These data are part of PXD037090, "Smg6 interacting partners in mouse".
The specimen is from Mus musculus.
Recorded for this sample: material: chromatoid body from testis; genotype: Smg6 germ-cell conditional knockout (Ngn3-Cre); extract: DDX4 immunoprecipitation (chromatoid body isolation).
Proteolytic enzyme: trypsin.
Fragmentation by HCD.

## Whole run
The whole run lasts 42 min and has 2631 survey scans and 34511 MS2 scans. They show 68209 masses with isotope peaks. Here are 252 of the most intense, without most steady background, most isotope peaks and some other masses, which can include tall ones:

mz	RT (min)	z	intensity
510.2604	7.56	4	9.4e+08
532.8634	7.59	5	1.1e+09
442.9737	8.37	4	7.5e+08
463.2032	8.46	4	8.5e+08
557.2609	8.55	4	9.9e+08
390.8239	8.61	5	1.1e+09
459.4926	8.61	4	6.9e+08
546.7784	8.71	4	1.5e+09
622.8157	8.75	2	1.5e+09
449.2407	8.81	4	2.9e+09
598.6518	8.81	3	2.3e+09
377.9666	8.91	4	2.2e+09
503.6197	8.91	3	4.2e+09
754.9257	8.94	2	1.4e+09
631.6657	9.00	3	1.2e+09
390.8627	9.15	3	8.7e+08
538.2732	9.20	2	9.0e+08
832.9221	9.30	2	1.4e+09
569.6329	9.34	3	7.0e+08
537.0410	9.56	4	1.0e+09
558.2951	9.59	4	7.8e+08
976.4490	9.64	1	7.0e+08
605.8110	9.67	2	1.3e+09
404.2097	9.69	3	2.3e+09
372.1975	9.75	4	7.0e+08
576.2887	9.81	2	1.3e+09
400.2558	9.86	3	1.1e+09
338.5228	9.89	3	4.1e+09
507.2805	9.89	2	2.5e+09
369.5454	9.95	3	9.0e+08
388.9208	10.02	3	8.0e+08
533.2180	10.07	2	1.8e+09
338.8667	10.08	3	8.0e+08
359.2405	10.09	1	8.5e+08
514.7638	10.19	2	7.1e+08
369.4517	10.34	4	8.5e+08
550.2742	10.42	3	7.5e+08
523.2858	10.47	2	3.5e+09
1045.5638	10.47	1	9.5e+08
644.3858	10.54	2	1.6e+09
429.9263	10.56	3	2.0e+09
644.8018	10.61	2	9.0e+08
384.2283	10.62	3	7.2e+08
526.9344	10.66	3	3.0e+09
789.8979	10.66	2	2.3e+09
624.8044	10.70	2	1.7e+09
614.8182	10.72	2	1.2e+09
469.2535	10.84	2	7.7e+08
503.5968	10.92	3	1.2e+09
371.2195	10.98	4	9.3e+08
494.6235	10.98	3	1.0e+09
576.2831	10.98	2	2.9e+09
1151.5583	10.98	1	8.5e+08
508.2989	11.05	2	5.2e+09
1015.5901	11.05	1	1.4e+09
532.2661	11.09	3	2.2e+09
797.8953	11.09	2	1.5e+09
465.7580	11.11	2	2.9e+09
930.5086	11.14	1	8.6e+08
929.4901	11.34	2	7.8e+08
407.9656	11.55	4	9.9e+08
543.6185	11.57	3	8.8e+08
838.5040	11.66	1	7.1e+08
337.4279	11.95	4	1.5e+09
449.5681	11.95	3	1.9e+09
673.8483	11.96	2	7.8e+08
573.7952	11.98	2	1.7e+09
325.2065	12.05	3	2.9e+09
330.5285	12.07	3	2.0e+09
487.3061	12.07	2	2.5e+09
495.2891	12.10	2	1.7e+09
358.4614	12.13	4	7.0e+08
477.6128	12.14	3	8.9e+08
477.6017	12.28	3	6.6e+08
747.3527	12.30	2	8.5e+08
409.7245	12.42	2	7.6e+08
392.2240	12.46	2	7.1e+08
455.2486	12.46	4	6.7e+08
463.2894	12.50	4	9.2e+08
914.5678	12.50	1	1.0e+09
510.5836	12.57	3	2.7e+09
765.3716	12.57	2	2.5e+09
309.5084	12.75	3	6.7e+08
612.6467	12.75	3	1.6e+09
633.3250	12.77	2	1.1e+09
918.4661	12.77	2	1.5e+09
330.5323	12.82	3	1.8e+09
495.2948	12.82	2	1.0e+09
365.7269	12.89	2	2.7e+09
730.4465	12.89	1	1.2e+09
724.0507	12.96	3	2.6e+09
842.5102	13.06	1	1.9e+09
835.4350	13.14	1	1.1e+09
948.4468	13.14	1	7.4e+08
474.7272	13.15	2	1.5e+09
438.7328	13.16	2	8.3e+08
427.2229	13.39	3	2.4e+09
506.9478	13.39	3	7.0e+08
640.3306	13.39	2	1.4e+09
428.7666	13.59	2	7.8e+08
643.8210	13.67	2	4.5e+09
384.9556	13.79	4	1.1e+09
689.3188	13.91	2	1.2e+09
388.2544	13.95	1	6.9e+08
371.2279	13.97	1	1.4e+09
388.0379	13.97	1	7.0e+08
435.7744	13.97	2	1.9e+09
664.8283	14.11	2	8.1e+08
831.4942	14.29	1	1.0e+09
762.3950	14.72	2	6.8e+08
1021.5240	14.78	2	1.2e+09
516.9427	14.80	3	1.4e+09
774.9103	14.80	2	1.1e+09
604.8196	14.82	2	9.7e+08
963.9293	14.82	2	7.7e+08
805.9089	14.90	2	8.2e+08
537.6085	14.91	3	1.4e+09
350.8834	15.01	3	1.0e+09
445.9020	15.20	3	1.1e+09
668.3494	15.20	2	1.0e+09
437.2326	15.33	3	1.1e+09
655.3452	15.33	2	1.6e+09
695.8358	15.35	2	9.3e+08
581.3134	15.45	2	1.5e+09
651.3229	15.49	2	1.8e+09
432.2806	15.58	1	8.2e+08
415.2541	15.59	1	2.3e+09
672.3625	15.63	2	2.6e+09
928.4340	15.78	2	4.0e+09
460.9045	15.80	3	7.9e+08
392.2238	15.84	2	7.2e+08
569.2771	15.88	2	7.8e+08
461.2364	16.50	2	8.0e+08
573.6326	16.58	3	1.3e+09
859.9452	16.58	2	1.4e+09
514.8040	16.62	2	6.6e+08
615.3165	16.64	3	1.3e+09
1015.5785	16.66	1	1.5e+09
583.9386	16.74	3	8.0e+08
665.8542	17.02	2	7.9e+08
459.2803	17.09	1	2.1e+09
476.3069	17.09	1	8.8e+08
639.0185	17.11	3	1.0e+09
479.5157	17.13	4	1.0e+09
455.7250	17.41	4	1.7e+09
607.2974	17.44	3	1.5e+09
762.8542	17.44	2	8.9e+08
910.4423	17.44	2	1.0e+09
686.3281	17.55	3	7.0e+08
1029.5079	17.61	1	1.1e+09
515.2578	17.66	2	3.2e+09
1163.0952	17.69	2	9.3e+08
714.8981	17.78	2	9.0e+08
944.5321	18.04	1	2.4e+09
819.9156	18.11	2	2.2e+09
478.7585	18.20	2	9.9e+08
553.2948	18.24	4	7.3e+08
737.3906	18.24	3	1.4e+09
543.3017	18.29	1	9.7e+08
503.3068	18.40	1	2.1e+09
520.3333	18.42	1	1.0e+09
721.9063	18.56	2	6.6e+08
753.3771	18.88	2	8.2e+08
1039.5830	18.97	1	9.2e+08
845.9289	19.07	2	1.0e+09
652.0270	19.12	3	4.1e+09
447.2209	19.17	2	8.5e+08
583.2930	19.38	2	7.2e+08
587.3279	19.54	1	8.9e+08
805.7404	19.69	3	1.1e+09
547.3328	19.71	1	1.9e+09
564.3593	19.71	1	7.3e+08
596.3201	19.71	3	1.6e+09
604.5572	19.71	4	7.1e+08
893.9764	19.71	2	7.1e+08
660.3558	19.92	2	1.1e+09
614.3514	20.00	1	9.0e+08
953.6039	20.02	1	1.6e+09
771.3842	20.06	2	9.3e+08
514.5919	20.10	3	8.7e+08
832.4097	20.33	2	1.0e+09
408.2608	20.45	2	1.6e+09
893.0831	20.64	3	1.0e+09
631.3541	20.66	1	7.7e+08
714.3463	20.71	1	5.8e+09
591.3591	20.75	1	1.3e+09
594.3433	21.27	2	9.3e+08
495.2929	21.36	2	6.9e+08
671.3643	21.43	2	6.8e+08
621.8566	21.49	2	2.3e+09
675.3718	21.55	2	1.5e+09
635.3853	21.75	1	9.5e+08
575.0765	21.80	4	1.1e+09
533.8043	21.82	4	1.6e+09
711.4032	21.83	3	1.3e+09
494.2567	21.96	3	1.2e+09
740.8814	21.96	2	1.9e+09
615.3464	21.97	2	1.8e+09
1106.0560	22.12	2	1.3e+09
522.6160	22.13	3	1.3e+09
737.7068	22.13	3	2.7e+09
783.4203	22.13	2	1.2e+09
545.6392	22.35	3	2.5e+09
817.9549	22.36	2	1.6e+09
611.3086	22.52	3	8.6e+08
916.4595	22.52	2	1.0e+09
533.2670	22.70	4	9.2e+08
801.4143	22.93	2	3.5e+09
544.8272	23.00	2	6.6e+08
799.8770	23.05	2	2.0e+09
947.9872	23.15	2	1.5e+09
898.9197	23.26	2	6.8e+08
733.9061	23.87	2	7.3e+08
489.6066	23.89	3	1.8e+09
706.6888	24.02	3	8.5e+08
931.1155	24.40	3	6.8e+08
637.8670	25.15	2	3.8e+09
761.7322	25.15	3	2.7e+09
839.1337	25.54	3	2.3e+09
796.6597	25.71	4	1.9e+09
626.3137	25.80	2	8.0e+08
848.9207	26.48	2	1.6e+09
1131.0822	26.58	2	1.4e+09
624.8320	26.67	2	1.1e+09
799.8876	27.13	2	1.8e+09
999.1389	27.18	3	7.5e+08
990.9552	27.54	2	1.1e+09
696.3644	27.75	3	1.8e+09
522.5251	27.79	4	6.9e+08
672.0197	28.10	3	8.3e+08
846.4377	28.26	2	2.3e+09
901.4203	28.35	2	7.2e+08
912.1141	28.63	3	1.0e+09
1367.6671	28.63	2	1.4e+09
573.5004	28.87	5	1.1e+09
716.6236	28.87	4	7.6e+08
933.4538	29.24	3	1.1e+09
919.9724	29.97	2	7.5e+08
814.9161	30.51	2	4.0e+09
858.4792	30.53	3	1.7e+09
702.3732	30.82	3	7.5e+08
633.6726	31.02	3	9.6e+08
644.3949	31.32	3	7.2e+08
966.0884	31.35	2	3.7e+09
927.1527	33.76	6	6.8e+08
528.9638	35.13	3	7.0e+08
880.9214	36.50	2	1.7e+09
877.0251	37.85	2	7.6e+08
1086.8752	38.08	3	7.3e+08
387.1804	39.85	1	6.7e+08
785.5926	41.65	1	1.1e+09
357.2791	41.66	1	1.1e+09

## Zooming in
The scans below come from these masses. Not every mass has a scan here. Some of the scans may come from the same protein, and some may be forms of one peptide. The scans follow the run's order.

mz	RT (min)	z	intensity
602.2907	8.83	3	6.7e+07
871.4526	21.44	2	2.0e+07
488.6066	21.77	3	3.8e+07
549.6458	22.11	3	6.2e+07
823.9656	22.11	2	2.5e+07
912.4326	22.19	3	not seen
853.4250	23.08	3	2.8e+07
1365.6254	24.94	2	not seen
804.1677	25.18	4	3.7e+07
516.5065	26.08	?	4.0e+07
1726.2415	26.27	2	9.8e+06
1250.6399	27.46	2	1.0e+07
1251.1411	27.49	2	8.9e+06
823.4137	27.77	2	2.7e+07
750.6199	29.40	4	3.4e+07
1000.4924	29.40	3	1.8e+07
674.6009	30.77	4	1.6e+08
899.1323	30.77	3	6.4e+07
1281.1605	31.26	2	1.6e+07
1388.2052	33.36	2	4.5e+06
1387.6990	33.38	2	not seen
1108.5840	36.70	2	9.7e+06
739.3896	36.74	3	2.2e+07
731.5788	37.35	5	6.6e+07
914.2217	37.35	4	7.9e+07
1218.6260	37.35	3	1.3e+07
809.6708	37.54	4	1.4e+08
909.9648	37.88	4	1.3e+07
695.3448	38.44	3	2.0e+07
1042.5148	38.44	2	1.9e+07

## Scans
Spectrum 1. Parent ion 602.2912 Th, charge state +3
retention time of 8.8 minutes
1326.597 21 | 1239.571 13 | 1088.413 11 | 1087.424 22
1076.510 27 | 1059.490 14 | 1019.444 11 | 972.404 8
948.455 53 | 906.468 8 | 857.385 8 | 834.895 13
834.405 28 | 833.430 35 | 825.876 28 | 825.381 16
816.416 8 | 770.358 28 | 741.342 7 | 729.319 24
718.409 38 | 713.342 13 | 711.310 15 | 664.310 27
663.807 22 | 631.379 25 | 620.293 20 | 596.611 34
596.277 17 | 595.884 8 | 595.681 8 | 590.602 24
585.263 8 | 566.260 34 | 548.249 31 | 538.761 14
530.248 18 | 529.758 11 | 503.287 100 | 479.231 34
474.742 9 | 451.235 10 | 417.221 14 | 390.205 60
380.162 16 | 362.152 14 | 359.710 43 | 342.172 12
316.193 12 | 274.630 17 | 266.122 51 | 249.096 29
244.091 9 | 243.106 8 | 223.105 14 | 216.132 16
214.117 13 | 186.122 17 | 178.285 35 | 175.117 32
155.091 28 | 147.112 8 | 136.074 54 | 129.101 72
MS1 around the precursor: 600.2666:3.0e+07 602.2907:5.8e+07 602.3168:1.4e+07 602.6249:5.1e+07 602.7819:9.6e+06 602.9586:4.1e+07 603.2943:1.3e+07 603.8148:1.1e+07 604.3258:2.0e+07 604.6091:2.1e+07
ID: HQNVSYQDDSKLSQR
Confidence in the match: very strong
Other contenders: -
Peak labels: y4 at 503.287, y3 at 390.205, Y immonium at 136.074, y8 at 948.455, b2 at 266.122, y6(2+) at 359.710, y6 at 718.409, y7 at 833.430, precursor-NH3(3+) at 596.611, b5 at 566.260, b4 at 479.231, y1 at 175.117, b5-H2O at 548.249, b2-NH3 at 249.096, y14-NH3(2+) at 825.876, y13(2+) at 770.358, y9 at 1076.510, y11(2+) iso1 at 664.310, y5 at 631.379, b6 at 729.319, y11(2+) at 663.807, b9 at 1087.424, y11 at 1326.597, y10(2+) at 620.293, y9-NH3(2+) at 530.248, int. NV-CO at 186.122, precursor-H2O(3+) at 596.277, b5-H2O(2+) at 274.630, b3 at 380.162, int. SK at 216.132, y14-H2O(2+) at 825.381, b6-H2O at 711.310, b3-H2O at 362.152, y9-NH3 at 1059.490, y7(2+) at 417.221, y9(2+) at 538.761, y10 at 1239.571, int. NV at 214.117, y12(2+) at 713.342, int. QNV at 342.172, y5(2+) at 316.193, y9-H2O(2+) at 529.758, a4 at 451.235, int. QD at 244.091, y8(2+) at 474.742, int. QN at 243.106, y7-NH3 at 816.416, b7 at 857.385, b8 at 972.404

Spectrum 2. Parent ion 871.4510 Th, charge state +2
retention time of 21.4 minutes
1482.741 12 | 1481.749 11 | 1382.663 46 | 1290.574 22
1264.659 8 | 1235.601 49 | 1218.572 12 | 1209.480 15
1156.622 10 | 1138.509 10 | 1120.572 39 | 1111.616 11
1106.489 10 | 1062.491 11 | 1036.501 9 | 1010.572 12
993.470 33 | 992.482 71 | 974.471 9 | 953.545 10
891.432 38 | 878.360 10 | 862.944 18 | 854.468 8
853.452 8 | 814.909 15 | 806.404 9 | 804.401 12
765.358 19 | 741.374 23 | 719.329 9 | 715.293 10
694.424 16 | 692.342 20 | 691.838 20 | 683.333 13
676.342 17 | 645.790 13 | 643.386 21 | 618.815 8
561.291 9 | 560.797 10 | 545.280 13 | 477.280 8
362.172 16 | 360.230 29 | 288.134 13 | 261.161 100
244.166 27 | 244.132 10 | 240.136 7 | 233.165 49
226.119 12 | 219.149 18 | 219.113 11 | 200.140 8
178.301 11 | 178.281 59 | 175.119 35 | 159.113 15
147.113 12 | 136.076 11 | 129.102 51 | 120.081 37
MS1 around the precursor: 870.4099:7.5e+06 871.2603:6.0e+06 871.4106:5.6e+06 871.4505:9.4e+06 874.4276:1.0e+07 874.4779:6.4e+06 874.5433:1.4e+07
ID: LFVFDKTSQSWVER
Confidence in the match: very strong
Other contenders: -
Peak labels: b2 at 261.161, y8 at 992.482, a2 at 233.165, y10 at 1235.601, y11 at 1382.663, y9 at 1120.572, y7 at 891.432, F immonium at 120.081, y1 at 175.119, b3 at 360.230, y12(2+) at 741.374, y11(2+) iso1 at 692.342, y11(2+) at 691.838, precursor-NH3(2+) at 862.944, y5 at 676.342, int. VFD at 362.172, y13(2+) at 814.909, y11-NH3(2+) at 683.333, y12 iso1 at 1482.741, y6 at 804.401, y10-NH3 at 1218.572, y12 at 1481.749, int. DK at 244.132, y9(2+) at 560.797, y8-H2O at 974.471, y13-NH3(2+) at 806.404

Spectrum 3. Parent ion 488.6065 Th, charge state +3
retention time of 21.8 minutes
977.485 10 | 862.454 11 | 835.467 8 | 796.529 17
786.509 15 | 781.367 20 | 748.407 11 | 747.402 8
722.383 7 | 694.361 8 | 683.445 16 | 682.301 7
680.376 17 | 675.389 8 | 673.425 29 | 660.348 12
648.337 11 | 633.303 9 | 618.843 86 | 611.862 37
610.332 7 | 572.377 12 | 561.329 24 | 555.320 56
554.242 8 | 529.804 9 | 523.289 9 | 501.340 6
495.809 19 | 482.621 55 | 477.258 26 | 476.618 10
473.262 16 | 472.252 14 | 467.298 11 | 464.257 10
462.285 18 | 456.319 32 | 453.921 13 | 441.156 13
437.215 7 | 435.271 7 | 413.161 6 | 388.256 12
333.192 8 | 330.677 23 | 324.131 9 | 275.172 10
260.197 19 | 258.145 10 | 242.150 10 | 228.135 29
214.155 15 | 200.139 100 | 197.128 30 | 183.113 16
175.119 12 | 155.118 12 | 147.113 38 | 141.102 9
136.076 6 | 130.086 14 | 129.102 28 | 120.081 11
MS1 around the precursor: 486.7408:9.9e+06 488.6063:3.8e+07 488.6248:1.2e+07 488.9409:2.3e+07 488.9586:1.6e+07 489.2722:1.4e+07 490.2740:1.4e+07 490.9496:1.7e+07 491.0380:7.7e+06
ID: NIDMGHIQVPVIK
Confidence in the match: very strong
Other contenders: -
Peak labels: a2 at 200.139, y11(2+) at 618.843, y1 at 147.113, y4 at 456.319, b2 at 228.135, y1-H2O at 129.102, y10(2+) at 561.329, b7 at 781.367, y9(2+) at 495.809, y2 at 260.197, y7 at 796.529, y6 at 683.445, y1-NH3 at 130.086, int. DMGH at 441.156, y8(2+) at 467.298, y12(2+) at 675.389, y11-NH3(2+) at 610.332
Likely also present: QLLGEHLTAILQK, charge 3, m/z 488.62; its peaks: b2 at 242.150, y2 at 275.172, y3 at 388.256, y4 at 501.340, y5 at 572.377, y6 at 673.425, y7 at 786.509

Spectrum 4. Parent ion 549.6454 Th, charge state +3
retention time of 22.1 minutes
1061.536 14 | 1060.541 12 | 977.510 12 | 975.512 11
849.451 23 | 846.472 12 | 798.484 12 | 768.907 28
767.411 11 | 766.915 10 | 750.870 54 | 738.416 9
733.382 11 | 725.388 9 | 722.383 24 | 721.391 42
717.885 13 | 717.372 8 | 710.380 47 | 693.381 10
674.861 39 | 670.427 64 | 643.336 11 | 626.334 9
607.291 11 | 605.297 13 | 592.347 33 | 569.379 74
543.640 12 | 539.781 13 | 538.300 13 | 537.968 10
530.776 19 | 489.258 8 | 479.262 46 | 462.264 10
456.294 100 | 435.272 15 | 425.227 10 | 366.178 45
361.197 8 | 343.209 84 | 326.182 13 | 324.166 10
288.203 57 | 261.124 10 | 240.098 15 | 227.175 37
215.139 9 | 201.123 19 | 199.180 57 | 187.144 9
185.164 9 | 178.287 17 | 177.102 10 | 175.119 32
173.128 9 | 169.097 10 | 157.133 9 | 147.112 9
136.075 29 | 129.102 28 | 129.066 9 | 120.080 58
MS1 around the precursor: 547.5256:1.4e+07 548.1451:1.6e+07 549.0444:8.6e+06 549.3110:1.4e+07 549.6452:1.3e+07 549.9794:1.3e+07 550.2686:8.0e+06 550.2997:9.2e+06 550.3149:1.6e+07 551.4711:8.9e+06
ID: DIHILEQQTILPAR
Confidence in the match: very strong
Other contenders: -
Peak labels: y4 at 456.294, y3 at 343.209, y5 at 569.379, y6 at 670.427, int. IL-CO at 199.180, b4 at 479.262, b3 at 366.178, b6 at 721.391, int. IL at 227.175, b5 at 592.347, y1 at 175.119, b7 at 849.451, a2 at 201.123, b9-H2O(2+) at 530.776, b9-NH3 at 1061.536, y3-NH3 at 326.182, b9(2+) at 539.781, b9-H2O at 1060.541, b8 at 977.510, precursor-H2O(3+) at 543.640, y7 at 798.484, int. PA at 169.097, b7(2+) at 425.227, int. TI at 215.139, int. TI-CO at 187.144, b6(2+) at 361.197, b8(2+) at 489.258

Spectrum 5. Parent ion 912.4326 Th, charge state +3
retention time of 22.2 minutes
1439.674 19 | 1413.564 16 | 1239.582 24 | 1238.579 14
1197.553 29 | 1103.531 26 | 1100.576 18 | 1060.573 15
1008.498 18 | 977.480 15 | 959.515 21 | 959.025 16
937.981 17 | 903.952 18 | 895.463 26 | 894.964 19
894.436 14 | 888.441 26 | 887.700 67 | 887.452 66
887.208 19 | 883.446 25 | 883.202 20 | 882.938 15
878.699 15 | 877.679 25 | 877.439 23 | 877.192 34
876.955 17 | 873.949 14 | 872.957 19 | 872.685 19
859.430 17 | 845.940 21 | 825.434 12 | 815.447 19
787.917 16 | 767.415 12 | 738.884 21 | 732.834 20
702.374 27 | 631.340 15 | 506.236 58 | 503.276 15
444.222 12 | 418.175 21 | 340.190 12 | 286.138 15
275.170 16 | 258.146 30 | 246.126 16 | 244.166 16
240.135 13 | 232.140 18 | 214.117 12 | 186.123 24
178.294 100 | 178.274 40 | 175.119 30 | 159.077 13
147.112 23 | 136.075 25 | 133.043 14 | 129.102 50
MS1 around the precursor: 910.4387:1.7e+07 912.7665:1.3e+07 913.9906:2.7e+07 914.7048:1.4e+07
ID: TGVC[+57.0215]IC[+57.0215]FYQNKEEYQLAQVEQK
Confidence in the match: strong
Other contenders: -
Peak labels: y1-H2O at 129.102, b3 at 258.146, y6 at 702.374, Y immonium at 136.075, y19(2+) at 1239.582, y1 at 147.112, b4 at 418.175, y7 at 815.447, y14-NH3(2+) at 859.430, y2 at 275.170, y4 at 503.276, y5 at 631.340, C(cam) immonium at 133.043, b2 at 159.077, b3-H2O at 240.135

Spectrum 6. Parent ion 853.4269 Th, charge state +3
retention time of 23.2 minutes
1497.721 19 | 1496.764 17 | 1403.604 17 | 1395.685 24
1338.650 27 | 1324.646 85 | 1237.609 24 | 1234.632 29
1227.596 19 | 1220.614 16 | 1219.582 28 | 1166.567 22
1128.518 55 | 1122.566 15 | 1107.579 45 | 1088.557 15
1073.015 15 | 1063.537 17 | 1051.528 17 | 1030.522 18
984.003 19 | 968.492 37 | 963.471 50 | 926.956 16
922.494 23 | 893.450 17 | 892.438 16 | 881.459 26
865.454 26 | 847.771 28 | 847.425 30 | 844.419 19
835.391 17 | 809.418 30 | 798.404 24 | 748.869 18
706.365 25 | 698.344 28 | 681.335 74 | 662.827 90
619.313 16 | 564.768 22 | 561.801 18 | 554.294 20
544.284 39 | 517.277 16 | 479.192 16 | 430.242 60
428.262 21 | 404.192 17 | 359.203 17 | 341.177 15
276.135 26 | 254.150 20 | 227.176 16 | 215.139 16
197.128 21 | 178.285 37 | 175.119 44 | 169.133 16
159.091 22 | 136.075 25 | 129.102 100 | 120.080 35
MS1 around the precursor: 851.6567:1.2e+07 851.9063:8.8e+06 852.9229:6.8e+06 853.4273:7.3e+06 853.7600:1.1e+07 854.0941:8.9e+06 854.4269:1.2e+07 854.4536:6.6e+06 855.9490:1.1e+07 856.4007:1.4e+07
ID: KVWYEWAVTAPVC[+57.0215]SSIHNPTGR
Confidence in the match: very strong
Other contenders: -
Peak labels: y12(2+) at 662.827, y12 at 1324.646, y4 at 430.242, y10 at 1128.518, b7 at 963.471, y1 at 175.119, y5 at 544.284, y9 at 968.492, precursor-H2O(3+) at 847.425, b10 at 1234.632, y13(2+) at 698.344, y8 at 881.459, Y immonium at 136.075, b5 at 706.365, y15(2+) at 798.404, y13 at 1395.685, y10(2+) at 564.768, W immonium at 159.091, int. PV at 197.128, y11 at 1227.596, y14(2+) at 748.869, int. PV-CO at 169.133, b6 at 892.438, y17(2+) at 926.956, int. WYE at 479.192, y6(2+) at 341.177, y19(2+) at 1073.015

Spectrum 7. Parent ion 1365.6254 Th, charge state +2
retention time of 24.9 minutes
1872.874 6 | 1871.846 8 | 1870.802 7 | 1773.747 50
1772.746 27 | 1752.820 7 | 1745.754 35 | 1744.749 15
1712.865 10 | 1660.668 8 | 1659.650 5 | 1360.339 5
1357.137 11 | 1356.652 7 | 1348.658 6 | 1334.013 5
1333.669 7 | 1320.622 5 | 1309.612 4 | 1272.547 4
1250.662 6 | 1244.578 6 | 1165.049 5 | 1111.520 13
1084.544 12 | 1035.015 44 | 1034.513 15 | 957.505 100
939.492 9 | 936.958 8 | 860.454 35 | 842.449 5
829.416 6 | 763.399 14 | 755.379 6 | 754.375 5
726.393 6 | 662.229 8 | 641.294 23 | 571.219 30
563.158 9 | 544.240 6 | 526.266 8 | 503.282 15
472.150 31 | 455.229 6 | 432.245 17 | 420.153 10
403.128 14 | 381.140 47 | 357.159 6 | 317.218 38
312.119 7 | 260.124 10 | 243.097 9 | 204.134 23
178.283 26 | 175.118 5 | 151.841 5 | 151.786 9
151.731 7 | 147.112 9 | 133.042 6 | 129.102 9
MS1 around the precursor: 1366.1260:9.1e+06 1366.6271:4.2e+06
ID: [+43.0058]-AEC[+57.0215]C[+57.0215]VPVC[+57.0215]PRPMC[+57.0215]IPPPYADLGK
Confidence in the match: weak
Other contenders: -
Peak labels: y9 at 957.505, b14 at 1773.747, y3 at 317.218, a14 at 1745.754, y8 at 860.454, y2 at 204.134, int. PPPYAD at 641.294, y4 at 432.245, y5 at 503.282, y18(2+) at 1034.513, y7 at 763.399, y1-H2O at 129.102, y9-H2O at 939.492, y1 at 147.112, b13 at 1660.668, int. PPPYA at 526.266, b15 at 1870.802, int. PPYAD at 544.240, int. PPPY at 455.229, int. C[+57.0215]VP at 357.159, C(cam) immonium at 133.042, y8-H2O at 842.449, b10 at 1272.547

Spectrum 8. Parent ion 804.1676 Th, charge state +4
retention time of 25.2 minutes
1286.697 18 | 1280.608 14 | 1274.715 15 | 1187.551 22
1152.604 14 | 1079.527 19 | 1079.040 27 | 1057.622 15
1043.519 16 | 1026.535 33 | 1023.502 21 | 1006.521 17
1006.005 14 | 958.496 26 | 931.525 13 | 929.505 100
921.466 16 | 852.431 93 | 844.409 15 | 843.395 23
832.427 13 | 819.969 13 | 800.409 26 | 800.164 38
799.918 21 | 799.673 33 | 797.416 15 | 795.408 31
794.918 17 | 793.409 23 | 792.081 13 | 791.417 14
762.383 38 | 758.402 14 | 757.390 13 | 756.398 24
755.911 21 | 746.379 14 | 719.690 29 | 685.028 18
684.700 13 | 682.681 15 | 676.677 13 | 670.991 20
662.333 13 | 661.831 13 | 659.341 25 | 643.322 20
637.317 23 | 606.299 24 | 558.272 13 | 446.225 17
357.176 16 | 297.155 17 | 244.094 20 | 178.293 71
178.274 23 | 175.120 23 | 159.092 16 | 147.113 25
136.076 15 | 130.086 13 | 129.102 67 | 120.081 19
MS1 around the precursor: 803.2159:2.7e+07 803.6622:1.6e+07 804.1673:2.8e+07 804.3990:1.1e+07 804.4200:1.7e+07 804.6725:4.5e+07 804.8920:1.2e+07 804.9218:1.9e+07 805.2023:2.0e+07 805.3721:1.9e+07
ID: RLEEEADRVITYLDHSTQKPLIAC[+57.0215]VEK
Confidence in the match: strong
Other contenders: -
Peak labels: y8 at 929.505, b14(2+) at 852.431, y1-H2O at 129.102, b19(3+) at 762.383, precursor-NH3(4+) iso1 at 800.164, precursor-H2O(4+) at 799.673, b18(3+) at 719.690, b18(2+) at 1079.040, precursor-NH3(4+) iso2 at 800.409, y1 at 147.113, y5 at 606.299, b7 at 843.395, precursor-NH3(4+) at 799.918, y13(2+) at 755.911, b16(3+) at 643.322, y11 at 1286.697, b13(2+) at 794.918, y9 at 1057.622, Y immonium at 136.076, b17-H2O(2+) at 1006.005, b21(3+) at 832.427, y1-NH3 at 130.086

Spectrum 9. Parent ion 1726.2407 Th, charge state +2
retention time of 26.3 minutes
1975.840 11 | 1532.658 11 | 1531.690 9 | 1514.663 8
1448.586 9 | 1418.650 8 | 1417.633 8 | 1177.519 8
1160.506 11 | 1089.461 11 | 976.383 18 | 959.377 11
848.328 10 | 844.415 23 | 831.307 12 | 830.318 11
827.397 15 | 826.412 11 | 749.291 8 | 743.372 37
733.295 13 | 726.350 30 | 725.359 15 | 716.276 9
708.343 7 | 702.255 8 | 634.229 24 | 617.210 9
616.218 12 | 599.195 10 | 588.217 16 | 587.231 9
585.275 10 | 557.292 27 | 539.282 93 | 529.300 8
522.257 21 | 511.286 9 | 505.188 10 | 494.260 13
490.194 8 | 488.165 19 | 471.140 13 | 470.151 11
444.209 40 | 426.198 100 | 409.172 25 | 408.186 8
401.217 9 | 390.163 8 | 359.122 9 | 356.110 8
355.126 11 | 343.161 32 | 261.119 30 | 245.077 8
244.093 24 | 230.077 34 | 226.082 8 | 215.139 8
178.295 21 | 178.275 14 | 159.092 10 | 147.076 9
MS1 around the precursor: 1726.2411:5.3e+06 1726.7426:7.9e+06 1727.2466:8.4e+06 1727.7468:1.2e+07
ID: DNLTLWTSDMQGDGEEQNKEALQDVEDENQ
Confidence in the match: very strong
Other contenders: -
Peak labels: b4-H2O at 426.198, b5-H2O at 539.282, b4 at 444.209, b6 at 743.372, b2 at 230.077, b3 at 343.161, y2 at 261.119, b6-NH3 at 726.350, b5 at 557.292, y2-NH3 at 244.093, y5 at 634.229, b7 at 844.415, y4-NH3 at 488.165, y8 at 976.383, b7-NH3 at 827.397, b6-H2O at 725.359, y6 at 733.295, y5-H2O at 616.218, y7-NH3 at 831.307, b7-H2O at 826.412, y10 at 1160.506, y9 at 1089.461, y7-H2O at 830.318, y4 at 505.188, y7 at 848.328, W immonium at 159.092, y1 at 147.076, y5-NH3 at 617.210, y13 at 1531.690, y6-NH3 at 716.276, int. DEN at 359.122, int. TLW at 401.217, y13-NH3 at 1514.663, y3 at 390.163, int. ED at 245.077, int. WTSD at 490.194, int. LT at 215.139, y12 at 1417.633, a5 at 529.300, b10 at 1177.519

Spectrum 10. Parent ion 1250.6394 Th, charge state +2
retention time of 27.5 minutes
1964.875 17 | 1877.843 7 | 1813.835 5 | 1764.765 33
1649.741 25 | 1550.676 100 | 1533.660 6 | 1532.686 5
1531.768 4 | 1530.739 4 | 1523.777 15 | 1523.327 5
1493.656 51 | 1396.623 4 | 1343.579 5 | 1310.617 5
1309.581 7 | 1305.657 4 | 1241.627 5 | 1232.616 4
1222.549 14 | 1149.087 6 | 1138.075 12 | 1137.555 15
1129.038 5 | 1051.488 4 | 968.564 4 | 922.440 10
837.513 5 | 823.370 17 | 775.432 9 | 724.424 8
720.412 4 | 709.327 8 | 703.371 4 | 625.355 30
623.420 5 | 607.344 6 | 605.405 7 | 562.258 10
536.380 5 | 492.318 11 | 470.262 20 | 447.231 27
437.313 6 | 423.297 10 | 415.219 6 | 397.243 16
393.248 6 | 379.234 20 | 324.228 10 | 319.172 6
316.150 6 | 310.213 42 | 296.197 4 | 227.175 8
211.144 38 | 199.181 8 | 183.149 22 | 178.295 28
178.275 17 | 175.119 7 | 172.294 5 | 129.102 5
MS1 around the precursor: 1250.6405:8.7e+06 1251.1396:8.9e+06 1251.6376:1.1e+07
ID: LIPIVSIDVGPSSGNEVNFDQSGR
Confidence in the match: very strong
Other contenders: -
Peak labels: y15 at 1550.676, y14 at 1493.656, int. PIV at 310.213, int. IP at 211.144, y17 at 1764.765, int. PIVSID at 625.355, y4 at 447.231, y16 at 1649.741, int. IP-CO at 183.149, y7 at 823.370, y19 at 1964.875, int. PIVS at 397.243, y22(2+) at 1137.555, y11 at 1222.549, b3 at 324.228, int. IPIV at 423.297, y5 at 562.258, y8 at 922.440, a2 at 199.181, y6 at 709.327, b2 at 227.175, y12 at 1309.581, y18 at 1877.843, y1 at 175.119, b6-H2O at 605.405, int. VSID at 415.219, y3 at 319.172, b4 at 437.313, y15-NH3 at 1533.660, int. SID at 316.150, precursor-H2O(2+) at 1241.627, y15-H2O at 1532.686, y22-NH3(2+) at 1129.038, b6 at 623.420, b5 at 536.380, y9 at 1051.488, y13 at 1396.623

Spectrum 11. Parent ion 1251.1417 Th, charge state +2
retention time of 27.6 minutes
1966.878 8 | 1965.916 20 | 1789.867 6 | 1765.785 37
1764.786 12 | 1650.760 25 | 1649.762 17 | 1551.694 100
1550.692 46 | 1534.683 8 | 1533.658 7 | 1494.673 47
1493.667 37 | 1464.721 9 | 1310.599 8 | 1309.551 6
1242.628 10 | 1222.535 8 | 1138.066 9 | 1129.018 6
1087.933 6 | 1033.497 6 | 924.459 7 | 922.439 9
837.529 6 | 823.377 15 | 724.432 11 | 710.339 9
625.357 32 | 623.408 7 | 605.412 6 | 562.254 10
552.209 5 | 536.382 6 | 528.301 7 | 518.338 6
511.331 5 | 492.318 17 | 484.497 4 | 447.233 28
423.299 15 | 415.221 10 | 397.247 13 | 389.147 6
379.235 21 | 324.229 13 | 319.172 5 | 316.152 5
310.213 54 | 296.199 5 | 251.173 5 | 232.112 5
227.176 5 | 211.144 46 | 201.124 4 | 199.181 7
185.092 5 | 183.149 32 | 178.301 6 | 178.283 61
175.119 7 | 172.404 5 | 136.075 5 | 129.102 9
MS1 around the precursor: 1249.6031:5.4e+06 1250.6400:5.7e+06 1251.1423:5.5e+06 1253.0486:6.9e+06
ID: LIPIVSIDVGPSSGNEVNFDQSGR selected as M+1
Confidence in the match: very strong
Other contenders: -
Peak labels: y15 iso1 at 1551.694, int. PIV at 310.213, y14 iso1 at 1494.673, y15 at 1550.692, y17 iso1 at 1765.785, y14 at 1493.667, int. PIVSID at 625.357, y4 at 447.233, y16 iso1 at 1650.760, y16 at 1649.762, int. IPIV at 423.299, y7 at 823.377, b3 at 324.229, int. PIVS at 397.247, y17 at 1764.786, int. VSID at 415.221, y5 at 562.254, y8 at 922.439, y11 at 1222.535, a2 at 199.181, b6 at 623.408, y1 at 175.119, y15-NH3 at 1533.658, b5 at 536.382, b6-H2O at 605.412, y22-NH3(2+) at 1129.018, b2 at 227.176, int. SID at 316.152, y3 at 319.172

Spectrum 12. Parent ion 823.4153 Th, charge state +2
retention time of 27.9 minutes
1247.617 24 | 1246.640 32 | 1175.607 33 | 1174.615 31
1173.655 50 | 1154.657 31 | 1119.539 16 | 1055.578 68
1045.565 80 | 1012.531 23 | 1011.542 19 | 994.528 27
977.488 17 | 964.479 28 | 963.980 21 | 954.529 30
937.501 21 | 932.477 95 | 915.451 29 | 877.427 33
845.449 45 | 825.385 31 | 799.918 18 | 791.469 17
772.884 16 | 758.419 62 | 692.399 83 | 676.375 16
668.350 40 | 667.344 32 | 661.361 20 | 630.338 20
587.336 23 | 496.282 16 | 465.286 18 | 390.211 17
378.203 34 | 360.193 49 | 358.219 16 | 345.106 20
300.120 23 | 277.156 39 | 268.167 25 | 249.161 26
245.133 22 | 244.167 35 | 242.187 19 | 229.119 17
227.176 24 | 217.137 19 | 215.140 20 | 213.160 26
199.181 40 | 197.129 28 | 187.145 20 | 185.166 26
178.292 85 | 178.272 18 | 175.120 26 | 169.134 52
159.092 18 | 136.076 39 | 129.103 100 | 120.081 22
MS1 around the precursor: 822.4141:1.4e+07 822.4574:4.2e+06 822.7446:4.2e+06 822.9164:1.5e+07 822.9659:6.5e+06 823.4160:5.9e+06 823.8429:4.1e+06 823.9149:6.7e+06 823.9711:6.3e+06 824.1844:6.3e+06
ID: GIVEQEIQEMVSQR
Confidence in the match: strong
Other contenders: -
Peak labels: y7 at 877.427, y1 at 175.120, y10 at 1247.617, a3 at 242.187, y3 at 390.211, y9 at 1119.539

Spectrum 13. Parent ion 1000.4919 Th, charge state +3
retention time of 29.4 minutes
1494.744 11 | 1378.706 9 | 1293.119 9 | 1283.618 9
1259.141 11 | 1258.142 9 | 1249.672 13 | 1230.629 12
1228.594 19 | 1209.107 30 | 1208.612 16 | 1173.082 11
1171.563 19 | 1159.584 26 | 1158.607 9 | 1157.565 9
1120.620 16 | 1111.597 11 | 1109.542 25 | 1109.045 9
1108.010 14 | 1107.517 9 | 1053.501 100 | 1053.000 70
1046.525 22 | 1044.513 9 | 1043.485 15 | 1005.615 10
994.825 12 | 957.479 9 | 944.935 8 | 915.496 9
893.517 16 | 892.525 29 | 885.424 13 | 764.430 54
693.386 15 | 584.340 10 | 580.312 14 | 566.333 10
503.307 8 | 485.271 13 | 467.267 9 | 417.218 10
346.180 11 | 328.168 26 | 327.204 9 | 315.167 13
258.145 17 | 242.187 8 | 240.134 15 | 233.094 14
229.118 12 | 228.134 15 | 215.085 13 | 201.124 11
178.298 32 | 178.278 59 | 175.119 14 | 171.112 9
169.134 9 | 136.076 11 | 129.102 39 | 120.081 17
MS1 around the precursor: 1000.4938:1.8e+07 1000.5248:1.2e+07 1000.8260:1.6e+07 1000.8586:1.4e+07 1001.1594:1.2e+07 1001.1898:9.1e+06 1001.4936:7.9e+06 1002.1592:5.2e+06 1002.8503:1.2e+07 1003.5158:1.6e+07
ID: MTLAQLKEAEDEFDEEDIKAIEIYR
Confidence in the match: very strong
Other contenders: -
Peak labels: y6 at 764.430, y7 at 892.525, b3-H2O at 328.168, y19(2+) at 1171.563, F immonium at 120.081, y9 at 1120.620, y5 at 693.386, y4 at 580.312, b2 at 233.094, y18(2+) iso1 at 1108.010, y1 at 175.119, b2-H2O at 215.085, y10 at 1249.672, y14(2+) at 885.424, precursor-NH3(3+) at 994.825, b3 at 346.180, Y immonium at 136.076, b4 at 417.218, y8 at 1005.615, y21-NH3(2+) at 1283.618, y18(2+) at 1107.517, b8 at 915.496, y11 at 1378.706, y8(2+) at 503.307

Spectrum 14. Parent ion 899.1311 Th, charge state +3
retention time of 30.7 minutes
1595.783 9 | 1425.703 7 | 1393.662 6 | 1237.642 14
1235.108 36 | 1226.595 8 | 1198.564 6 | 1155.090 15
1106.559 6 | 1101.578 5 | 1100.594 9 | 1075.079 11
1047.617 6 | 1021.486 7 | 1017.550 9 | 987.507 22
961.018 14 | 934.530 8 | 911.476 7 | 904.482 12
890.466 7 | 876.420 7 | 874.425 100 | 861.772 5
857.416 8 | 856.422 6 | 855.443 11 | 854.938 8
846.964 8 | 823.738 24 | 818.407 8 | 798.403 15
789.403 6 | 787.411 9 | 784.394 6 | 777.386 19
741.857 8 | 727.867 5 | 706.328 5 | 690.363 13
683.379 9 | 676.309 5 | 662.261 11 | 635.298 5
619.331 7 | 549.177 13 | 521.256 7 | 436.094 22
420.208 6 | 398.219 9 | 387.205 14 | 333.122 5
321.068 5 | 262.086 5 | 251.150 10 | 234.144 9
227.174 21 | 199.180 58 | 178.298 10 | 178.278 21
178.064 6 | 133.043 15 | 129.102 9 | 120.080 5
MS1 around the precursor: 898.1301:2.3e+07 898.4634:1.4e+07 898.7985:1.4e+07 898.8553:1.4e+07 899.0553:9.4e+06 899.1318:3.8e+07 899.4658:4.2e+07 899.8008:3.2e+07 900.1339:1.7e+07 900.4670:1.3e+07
ID: LIC[+57.0215]C[+57.0215]DILDVLDKHLIPAANTGESK
Confidence in the match: very strong
Other contenders: -
Peak labels: y9 at 874.425, a2 at 199.180, y22(2+) at 1235.108, y22(3+) at 823.738, y10 at 987.507, int. C[+57.0215]C[+57.0215]D at 436.094, b2 at 227.174, y21(2+) at 1155.090, b13(2+) at 798.403, C(cam) immonium at 133.043, b3 at 387.205, y18(2+) at 961.018, y12 at 1237.642, int. IC[+57.0215]C[+57.0215]D at 549.177, y17(2+) at 904.482, b5 at 662.261, b14(2+) iso1 at 855.443, y20(2+) at 1075.079, int. HL at 251.150, y19(2+) at 1017.550, y11 at 1100.594, b13 at 1595.783, y2 at 234.144, y13(2+) at 683.379, y1-H2O at 129.102, y16(2+) at 846.964, y22-NH3(2+) at 1226.595, b14(2+) at 854.938, y5 at 521.256, b15(2+) at 911.476, y12(2+) at 619.331, y9-H2O at 856.422, y4 at 420.208, b13-H2O(2+) at 789.403, y7 at 706.328, y6 at 635.298, int. C[+57.0215]C[+57.0215] at 321.068

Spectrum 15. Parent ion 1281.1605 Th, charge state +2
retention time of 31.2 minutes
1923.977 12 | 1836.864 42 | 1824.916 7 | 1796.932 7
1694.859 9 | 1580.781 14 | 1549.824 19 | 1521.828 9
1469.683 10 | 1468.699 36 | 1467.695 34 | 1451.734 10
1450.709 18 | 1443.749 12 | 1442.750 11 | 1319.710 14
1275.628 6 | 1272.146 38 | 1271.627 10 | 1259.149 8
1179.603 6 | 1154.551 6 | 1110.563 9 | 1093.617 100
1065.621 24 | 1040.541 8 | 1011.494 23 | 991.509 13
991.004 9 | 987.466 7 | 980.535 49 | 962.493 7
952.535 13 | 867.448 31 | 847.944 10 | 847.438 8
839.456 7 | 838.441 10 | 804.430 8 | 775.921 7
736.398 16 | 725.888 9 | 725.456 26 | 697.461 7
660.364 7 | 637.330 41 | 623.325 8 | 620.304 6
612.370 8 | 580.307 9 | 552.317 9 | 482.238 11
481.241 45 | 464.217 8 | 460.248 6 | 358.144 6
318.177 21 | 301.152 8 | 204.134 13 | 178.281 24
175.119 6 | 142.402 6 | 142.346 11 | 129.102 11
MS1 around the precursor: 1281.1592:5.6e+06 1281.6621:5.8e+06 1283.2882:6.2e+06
ID: THLRDMIILPEMVGSMVGVYNGK selected as M+1
Confidence in the match: strong
Other contenders: -
Peak labels: b9 at 1093.617, b8 at 980.535, y4 at 481.241, y6 at 637.330, precursor-NH3(2+) at 1272.146, y14 iso1 at 1468.699, y14 at 1467.695, b7 at 867.448, a9 at 1065.621, y10 at 1011.494, y3 at 318.177, b13 at 1549.824, y7 at 736.398, y15 at 1580.781, b11 at 1319.710, b18(2+) iso1 at 991.509, a8 at 952.535, y2 at 204.134, b17 at 1923.977, y1-H2O at 129.102, b15-H2O(2+) at 838.441, b15(2+) iso1 at 847.944, y11 at 1110.563, y5 at 580.307, a13 at 1521.828, b18(2+) at 991.004, b12(2+) at 725.888, b15(2+) at 847.438, b5 at 623.325, y4-NH3 at 464.217, y3-NH3 at 301.152, b19(2+) at 1040.541, b17(2+) at 962.493, a16 at 1796.932, b16 at 1824.916, b11(2+) at 660.364, a7 at 839.456, y6-NH3 at 620.304, int. PEM at 358.144

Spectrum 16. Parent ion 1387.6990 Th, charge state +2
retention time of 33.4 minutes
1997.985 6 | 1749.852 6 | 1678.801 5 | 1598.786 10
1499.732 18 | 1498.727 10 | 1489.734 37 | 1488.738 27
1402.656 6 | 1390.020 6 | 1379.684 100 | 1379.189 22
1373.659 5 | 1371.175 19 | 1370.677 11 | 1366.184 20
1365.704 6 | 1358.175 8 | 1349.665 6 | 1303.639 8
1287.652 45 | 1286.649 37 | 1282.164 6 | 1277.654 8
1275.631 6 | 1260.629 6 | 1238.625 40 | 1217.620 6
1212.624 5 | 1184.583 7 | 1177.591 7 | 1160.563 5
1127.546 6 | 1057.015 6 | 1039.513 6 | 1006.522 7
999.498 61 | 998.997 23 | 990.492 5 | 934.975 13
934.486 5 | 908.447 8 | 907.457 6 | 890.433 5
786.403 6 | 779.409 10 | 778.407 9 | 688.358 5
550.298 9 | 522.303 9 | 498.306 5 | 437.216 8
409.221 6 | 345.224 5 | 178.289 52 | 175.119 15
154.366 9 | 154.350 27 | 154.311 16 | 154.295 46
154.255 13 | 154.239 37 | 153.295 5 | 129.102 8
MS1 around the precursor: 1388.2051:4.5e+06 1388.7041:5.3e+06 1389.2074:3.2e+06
ID: GLEHLLDENRVPDLTQMYQLFSR
Confidence in the match: strong
Other contenders: -
Peak labels: y10 iso1 at 1287.652, y10 at 1286.649, b13 iso1 at 1489.734, b13 at 1488.738, y16(2+) at 998.997, precursor-NH3(2+) at 1379.189, y1 at 175.119, y12 at 1498.727, b7 at 778.407, y4 at 522.303, b5 at 550.298, b4 at 437.216, b10 at 1177.591, y3 at 409.221, b8 at 907.457, y15(2+) at 934.486, b10-NH3 at 1160.563, y16-NH3(2+) at 990.492

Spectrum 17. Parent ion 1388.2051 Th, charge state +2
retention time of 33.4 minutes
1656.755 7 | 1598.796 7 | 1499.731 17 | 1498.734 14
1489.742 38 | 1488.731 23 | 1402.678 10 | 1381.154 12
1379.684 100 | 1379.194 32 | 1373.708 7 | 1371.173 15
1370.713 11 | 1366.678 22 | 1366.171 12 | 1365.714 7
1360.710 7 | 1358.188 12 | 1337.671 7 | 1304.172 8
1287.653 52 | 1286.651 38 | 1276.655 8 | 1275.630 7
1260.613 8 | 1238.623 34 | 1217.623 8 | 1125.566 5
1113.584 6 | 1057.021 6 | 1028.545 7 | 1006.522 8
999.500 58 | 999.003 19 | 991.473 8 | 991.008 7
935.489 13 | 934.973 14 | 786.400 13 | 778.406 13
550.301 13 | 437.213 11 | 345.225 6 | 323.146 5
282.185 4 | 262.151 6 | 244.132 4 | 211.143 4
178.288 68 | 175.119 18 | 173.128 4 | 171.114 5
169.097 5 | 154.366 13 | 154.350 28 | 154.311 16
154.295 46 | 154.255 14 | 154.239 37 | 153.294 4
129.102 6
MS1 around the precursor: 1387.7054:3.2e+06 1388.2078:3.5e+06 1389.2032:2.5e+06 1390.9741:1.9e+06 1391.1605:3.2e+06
ID: GLEHLLDENRVPDLTQMYQLFSR selected as M+1
Confidence in the match: moderate
Other contenders: -
Peak labels: y16(2+) iso1 at 999.500, y10 iso1 at 1287.653, b13 iso1 at 1489.742, y10 at 1286.651, precursor-NH3(2+) at 1379.194, b13 at 1488.731, y16(2+) at 999.003, y1 at 175.119, y12 iso1 at 1499.731, y12 at 1498.734, b7 at 778.406, b5 at 550.301, b4 at 437.213, b11 at 1276.655, b12 at 1373.708, y2 at 262.151, b2 at 171.114

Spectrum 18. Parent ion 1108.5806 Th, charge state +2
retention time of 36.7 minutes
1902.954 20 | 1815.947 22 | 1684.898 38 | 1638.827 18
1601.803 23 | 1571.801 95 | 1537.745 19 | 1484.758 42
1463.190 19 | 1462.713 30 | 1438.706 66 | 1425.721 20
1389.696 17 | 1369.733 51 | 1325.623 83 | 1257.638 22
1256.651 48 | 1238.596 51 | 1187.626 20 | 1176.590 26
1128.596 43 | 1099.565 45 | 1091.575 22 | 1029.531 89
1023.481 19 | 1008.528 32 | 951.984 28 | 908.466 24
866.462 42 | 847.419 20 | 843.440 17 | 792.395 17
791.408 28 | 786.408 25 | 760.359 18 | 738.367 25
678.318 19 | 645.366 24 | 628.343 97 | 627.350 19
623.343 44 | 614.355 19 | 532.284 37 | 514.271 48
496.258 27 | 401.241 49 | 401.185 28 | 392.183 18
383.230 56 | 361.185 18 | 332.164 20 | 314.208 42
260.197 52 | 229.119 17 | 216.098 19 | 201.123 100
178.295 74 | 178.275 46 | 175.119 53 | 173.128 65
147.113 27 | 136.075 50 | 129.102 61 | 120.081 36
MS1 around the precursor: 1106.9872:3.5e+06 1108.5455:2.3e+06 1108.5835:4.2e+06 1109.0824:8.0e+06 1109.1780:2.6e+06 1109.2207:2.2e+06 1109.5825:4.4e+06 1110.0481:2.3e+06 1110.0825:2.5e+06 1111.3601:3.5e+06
ID: SLLSMLSDLQVYKDSFELK
Confidence in the match: very strong
Other contenders: -
Peak labels: b2 at 201.123, y13 at 1571.801, y8 at 1029.531, a2 at 173.128, y1-H2O at 129.102, b4-H2O at 383.230, y2 at 260.197, y11 at 1369.733, Y immonium at 136.075, b4 at 401.241, b5-H2O at 514.271, y10 at 1256.651, precursor-H2O(2+) at 1099.565, y5 at 623.343, y9 at 1128.596, b3 at 314.208, y12 at 1484.758, y7 at 866.462, y14 at 1684.898, b5 at 532.284, F immonium at 120.081, y17(2+) at 1008.528, y16(2+) at 951.984, y1 at 147.113, y6 at 738.367, y13(2+) at 786.408, y15(2+) at 908.466, b6 at 645.366, y15 at 1815.947, y16 at 1902.954, b11 at 1187.626, int. LSM at 332.164, b8 at 847.419, b6-H2O at 627.350, int. DL at 229.119

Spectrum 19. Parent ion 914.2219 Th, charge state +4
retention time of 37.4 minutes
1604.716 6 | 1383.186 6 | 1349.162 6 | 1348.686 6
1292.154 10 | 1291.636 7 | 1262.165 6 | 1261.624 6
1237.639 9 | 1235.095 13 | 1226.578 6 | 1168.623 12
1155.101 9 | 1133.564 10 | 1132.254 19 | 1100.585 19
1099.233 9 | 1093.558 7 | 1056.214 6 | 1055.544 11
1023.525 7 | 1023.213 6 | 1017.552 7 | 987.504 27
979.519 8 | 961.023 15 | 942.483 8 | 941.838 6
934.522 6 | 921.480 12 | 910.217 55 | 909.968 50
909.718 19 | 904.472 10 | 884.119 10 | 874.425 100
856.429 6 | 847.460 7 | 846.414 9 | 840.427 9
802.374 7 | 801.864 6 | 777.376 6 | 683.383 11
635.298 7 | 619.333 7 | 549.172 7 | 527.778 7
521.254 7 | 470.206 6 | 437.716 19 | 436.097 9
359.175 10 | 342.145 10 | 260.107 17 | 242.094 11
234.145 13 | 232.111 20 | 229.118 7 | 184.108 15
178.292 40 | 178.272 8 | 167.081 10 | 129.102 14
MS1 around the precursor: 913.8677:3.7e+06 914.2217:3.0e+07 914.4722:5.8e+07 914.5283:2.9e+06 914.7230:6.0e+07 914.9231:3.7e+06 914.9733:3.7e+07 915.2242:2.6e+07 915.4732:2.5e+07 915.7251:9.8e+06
Relative to scan 14, this peptide measures about 958.49 Da heavier. Recurring here: scan 14's y12, y12(2+), y13(2+), y17(2+), y18(2+), y19(2+), y21(2+) and y22(2+).
ID: QMVETELKLIC[+57.0215]C[+57.0215]DILDVLDKHLIPAANTGESK
Confidence in the match: very strong
Other contenders: -
Peak labels: y9 at 874.425, precursor-NH3(4+) iso1 at 910.217, precursor-NH3(4+) at 909.968, y10 at 987.504, a2 at 232.111, y9(2+) at 437.716, precursor-H2O(4+) at 909.718, y30(3+) at 1132.254, y11 at 1100.585, b2 at 260.107, y18(2+) at 961.023, y1-H2O at 129.102, y2 at 234.145, y22(2+) at 1235.095, b10-NH3 at 1168.623, y13(2+) at 683.383, b9-NH3 at 1055.544, b2-H2O at 242.094, b3-NH3 at 342.145, b3 at 359.175, y17(2+) at 904.472, y29(3+) at 1099.233, y21(2+) at 1155.101, y12 at 1237.639, int. C[+57.0215]C[+57.0215]D at 436.097, y26(3+) at 979.519, int. VE at 229.118, y19(2+) at 1017.552, y5 at 521.254, b9-H2O(2+) at 527.778, y12(2+) at 619.333, y6 at 635.298, y23(2+) at 1291.636, b13-NH3(2+) at 802.374, y9-H2O at 856.429, y28(3+) at 1056.214, b13-H2O(2+) at 801.864, y22-NH3(2+) at 1226.578, y8 at 777.376, b4-H2O at 470.206, y25(3+) at 941.838

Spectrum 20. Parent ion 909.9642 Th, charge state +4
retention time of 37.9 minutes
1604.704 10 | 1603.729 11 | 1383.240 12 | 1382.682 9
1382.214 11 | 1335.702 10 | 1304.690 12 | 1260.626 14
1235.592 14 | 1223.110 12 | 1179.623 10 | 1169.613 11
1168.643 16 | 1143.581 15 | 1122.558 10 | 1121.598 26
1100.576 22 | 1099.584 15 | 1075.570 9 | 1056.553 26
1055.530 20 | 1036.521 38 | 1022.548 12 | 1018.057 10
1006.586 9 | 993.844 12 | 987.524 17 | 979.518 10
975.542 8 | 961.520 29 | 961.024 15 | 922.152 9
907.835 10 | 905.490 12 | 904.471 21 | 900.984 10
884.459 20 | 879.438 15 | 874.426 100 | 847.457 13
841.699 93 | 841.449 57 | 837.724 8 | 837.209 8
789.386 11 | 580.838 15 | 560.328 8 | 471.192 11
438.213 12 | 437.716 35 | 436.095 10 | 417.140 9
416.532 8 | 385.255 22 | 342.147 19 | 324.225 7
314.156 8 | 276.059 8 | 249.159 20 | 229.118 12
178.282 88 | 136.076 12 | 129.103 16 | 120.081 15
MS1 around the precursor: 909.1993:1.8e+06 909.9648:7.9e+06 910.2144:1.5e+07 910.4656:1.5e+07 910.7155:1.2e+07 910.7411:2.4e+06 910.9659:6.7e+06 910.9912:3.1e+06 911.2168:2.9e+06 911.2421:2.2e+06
Compared with scan 19, the neutral mass is about 17.03 Da lighter. The peaks in common include scan 19's y9, y9(2+), y10, y11, y17(2+), y18(2+) and y26(3+). Moved by the same mass: that scan's b3 to 342.147.
ID: [-17.0265]-QMVETELKLIC[+57.0215]C[+57.0215]DILDVLDKHLIPAANTGESK
Confidence in the match: strong
Other contenders: -
Peak labels: y9 at 874.426, y9(2+) at 437.716, y18(2+) iso1 at 961.520, y11 at 1100.576, y17(2+) at 904.471, b9 at 1055.530, b3 at 342.147, y10 at 987.524, b10 at 1168.643, y1-H2O at 129.103, y18(2+) at 961.024, b21-NH3(2+) at 1260.626, y27(3+) at 1022.548, b23(2+) at 1382.214, b4 at 471.192, b13 at 1603.729, y26(3+) at 979.518, int. C[+57.0215]C[+57.0215]D at 436.095, a3 at 314.156

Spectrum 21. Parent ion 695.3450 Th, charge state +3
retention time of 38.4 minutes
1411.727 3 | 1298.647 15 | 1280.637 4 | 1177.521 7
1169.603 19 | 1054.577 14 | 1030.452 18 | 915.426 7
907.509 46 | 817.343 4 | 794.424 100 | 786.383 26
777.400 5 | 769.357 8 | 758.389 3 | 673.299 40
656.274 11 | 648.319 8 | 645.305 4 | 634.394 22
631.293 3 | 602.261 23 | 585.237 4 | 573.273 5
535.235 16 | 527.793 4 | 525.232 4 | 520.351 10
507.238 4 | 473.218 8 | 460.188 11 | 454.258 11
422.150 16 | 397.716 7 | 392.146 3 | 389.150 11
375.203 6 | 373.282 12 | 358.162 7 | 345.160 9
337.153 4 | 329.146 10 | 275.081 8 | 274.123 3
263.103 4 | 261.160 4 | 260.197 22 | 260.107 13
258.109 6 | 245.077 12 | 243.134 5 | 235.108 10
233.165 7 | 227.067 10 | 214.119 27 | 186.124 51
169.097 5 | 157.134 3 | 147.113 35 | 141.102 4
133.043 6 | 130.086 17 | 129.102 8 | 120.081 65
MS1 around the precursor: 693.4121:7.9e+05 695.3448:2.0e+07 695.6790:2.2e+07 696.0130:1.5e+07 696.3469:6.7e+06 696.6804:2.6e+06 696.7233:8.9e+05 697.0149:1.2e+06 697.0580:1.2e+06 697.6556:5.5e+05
ID: NVMQEAIEDFLC[+57.0215]NFLIK
Confidence in the match: very strong
Other contenders: -
Peak labels: y6 at 794.424, F immonium at 120.081, a2 at 186.124, y7 at 907.509, b6 at 673.299, y1 at 147.113, b2 at 214.119, b7 at 786.383, b5 at 602.261, y5 at 634.394, y2 at 260.197, y9 at 1169.603, b9 at 1030.452, y1-NH3 at 130.086, int. C[+57.0215]NF at 422.150, int. FLC[+57.0215]N at 535.235, y10 at 1298.647, y8 at 1054.577, int. MQ at 260.107, int. ED at 245.077, y3 at 373.282, b6-NH3 at 656.274, int. MQEA at 460.188, y7(2+) at 454.258, int. MQE at 389.150, y4 at 520.351, int. DF-CO at 235.108, int. QEA at 329.146, int. ED-H2O at 227.067, b3 at 345.160, b7-NH3 at 769.357, b4 at 473.218, int. C[+57.0215]N at 275.081, y1-H2O at 129.102, int. IED at 358.162, b10 at 1177.521, b8 at 915.426, y6(2+) at 397.716, int. FL-CO at 233.165, C(cam) immonium at 133.043, int. QE at 258.109, int. NFL at 375.203, y6-NH3 at 777.400, int. IE at 243.134, int. DF at 263.103, y8(2+) at 527.793, b5-NH3 at 585.237, int. FL at 261.160, a6 at 645.305, y10-H2O at 1280.637, int. EDF at 392.146, y11 at 1411.727, a7 at 758.389, int. LC[+57.0215] at 274.123

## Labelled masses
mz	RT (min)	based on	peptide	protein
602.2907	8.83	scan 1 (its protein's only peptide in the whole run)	HQNVSYQDDSKLSQR	Aasdhppt (rests on one peptide)
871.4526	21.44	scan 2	LFVFDKTSQSWVER	Ranbp3
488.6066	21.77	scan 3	NIDMGHIQVPVIK	Spag16
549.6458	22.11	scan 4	DIHILEQQTILPAR	Spag16
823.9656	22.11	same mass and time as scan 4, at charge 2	DIHILEQQTILPAR	Spag16
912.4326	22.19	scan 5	TGVC[+57.0215]IC[+57.0215]FYQNKEEYQLAQVEQK	Ddx21
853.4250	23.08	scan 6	KVWYEWAVTAPVC[+57.0215]SSIHNPTGR	Prmt5
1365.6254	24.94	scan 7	[+43.0058]-AEC[+57.0215]C[+57.0215]VPVC[+57.0215]PRPMC[+57.0215]IPPPYADLGK (only a guess)	Vdac2, if the peptide is right
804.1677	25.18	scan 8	RLEEEADRVITYLDHSTQKPLIAC[+57.0215]VEK	Cul4a
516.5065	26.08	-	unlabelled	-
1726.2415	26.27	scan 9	DNLTLWTSDMQGDGEEQNKEALQDVEDENQ	Ywhae
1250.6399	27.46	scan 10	LIPIVSIDVGPSSGNEVNFDQSGR	Spag16
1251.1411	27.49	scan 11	LIPIVSIDVGPSSGNEVNFDQSGR selected as M+1	Spag16
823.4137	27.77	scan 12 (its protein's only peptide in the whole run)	GIVEQEIQEMVSQR	Htt (rests on one peptide)
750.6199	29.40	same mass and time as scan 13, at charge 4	MTLAQLKEAEDEFDEEDIKAIEIYR	Pdcl2
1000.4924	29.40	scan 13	MTLAQLKEAEDEFDEEDIKAIEIYR	Pdcl2
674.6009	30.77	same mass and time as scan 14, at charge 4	LIC[+57.0215]C[+57.0215]DILDVLDKHLIPAANTGESK	Ywhae
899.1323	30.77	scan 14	LIC[+57.0215]C[+57.0215]DILDVLDKHLIPAANTGESK	Ywhae
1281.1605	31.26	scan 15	THLRDMIILPEMVGSMVGVYNGK selected as M+1	-
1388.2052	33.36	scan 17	GLEHLLDENRVPDLTQMYQLFSR selected as M+1 (uncertain)	Cul4a, if the peptide is right
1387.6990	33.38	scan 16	GLEHLLDENRVPDLTQMYQLFSR	Cul4a
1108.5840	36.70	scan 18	SLLSMLSDLQVYKDSFELK	Cul4a
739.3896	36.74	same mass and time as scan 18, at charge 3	SLLSMLSDLQVYKDSFELK	Cul4a
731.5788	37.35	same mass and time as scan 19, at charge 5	QMVETELKLIC[+57.0215]C[+57.0215]DILDVLDKHLIPAANTGESK	Ywhae
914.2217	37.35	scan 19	QMVETELKLIC[+57.0215]C[+57.0215]DILDVLDKHLIPAANTGESK	Ywhae
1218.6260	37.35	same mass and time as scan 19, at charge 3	QMVETELKLIC[+57.0215]C[+57.0215]DILDVLDKHLIPAANTGESK	Ywhae
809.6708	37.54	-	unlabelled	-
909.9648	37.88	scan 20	[-17.0265]-QMVETELKLIC[+57.0215]C[+57.0215]DILDVLDKHLIPAANTGESK	Ywhae
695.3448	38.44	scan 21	NVMQEAIEDFLC[+57.0215]NFLIK	Spag16
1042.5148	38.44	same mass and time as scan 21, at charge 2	NVMQEAIEDFLC[+57.0215]NFLIK	Spag16

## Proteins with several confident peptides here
- Scans 3, 4, 10, 11 and 21: 4 peptides of Sperm-associated antigen 16 protein (Spag16, Q8K450). These scans cover residues 83-113, 258-270 and 560-583 of its 639 residues.
- Scans 8, 16 and 18: 3 peptides of Cullin-4A (Cul4a, Q3TCH7). These scans cover residues 216-234, 266-292 and 306-328 of its 759 residues. Scan 17 may belong here too.
- Scans 9, 14, 19 and 20: 3 peptides of 14-3-3 protein epsilon (Ywhae, P62259). These scans cover residues 87-118 and 226-255 of its 255 residues.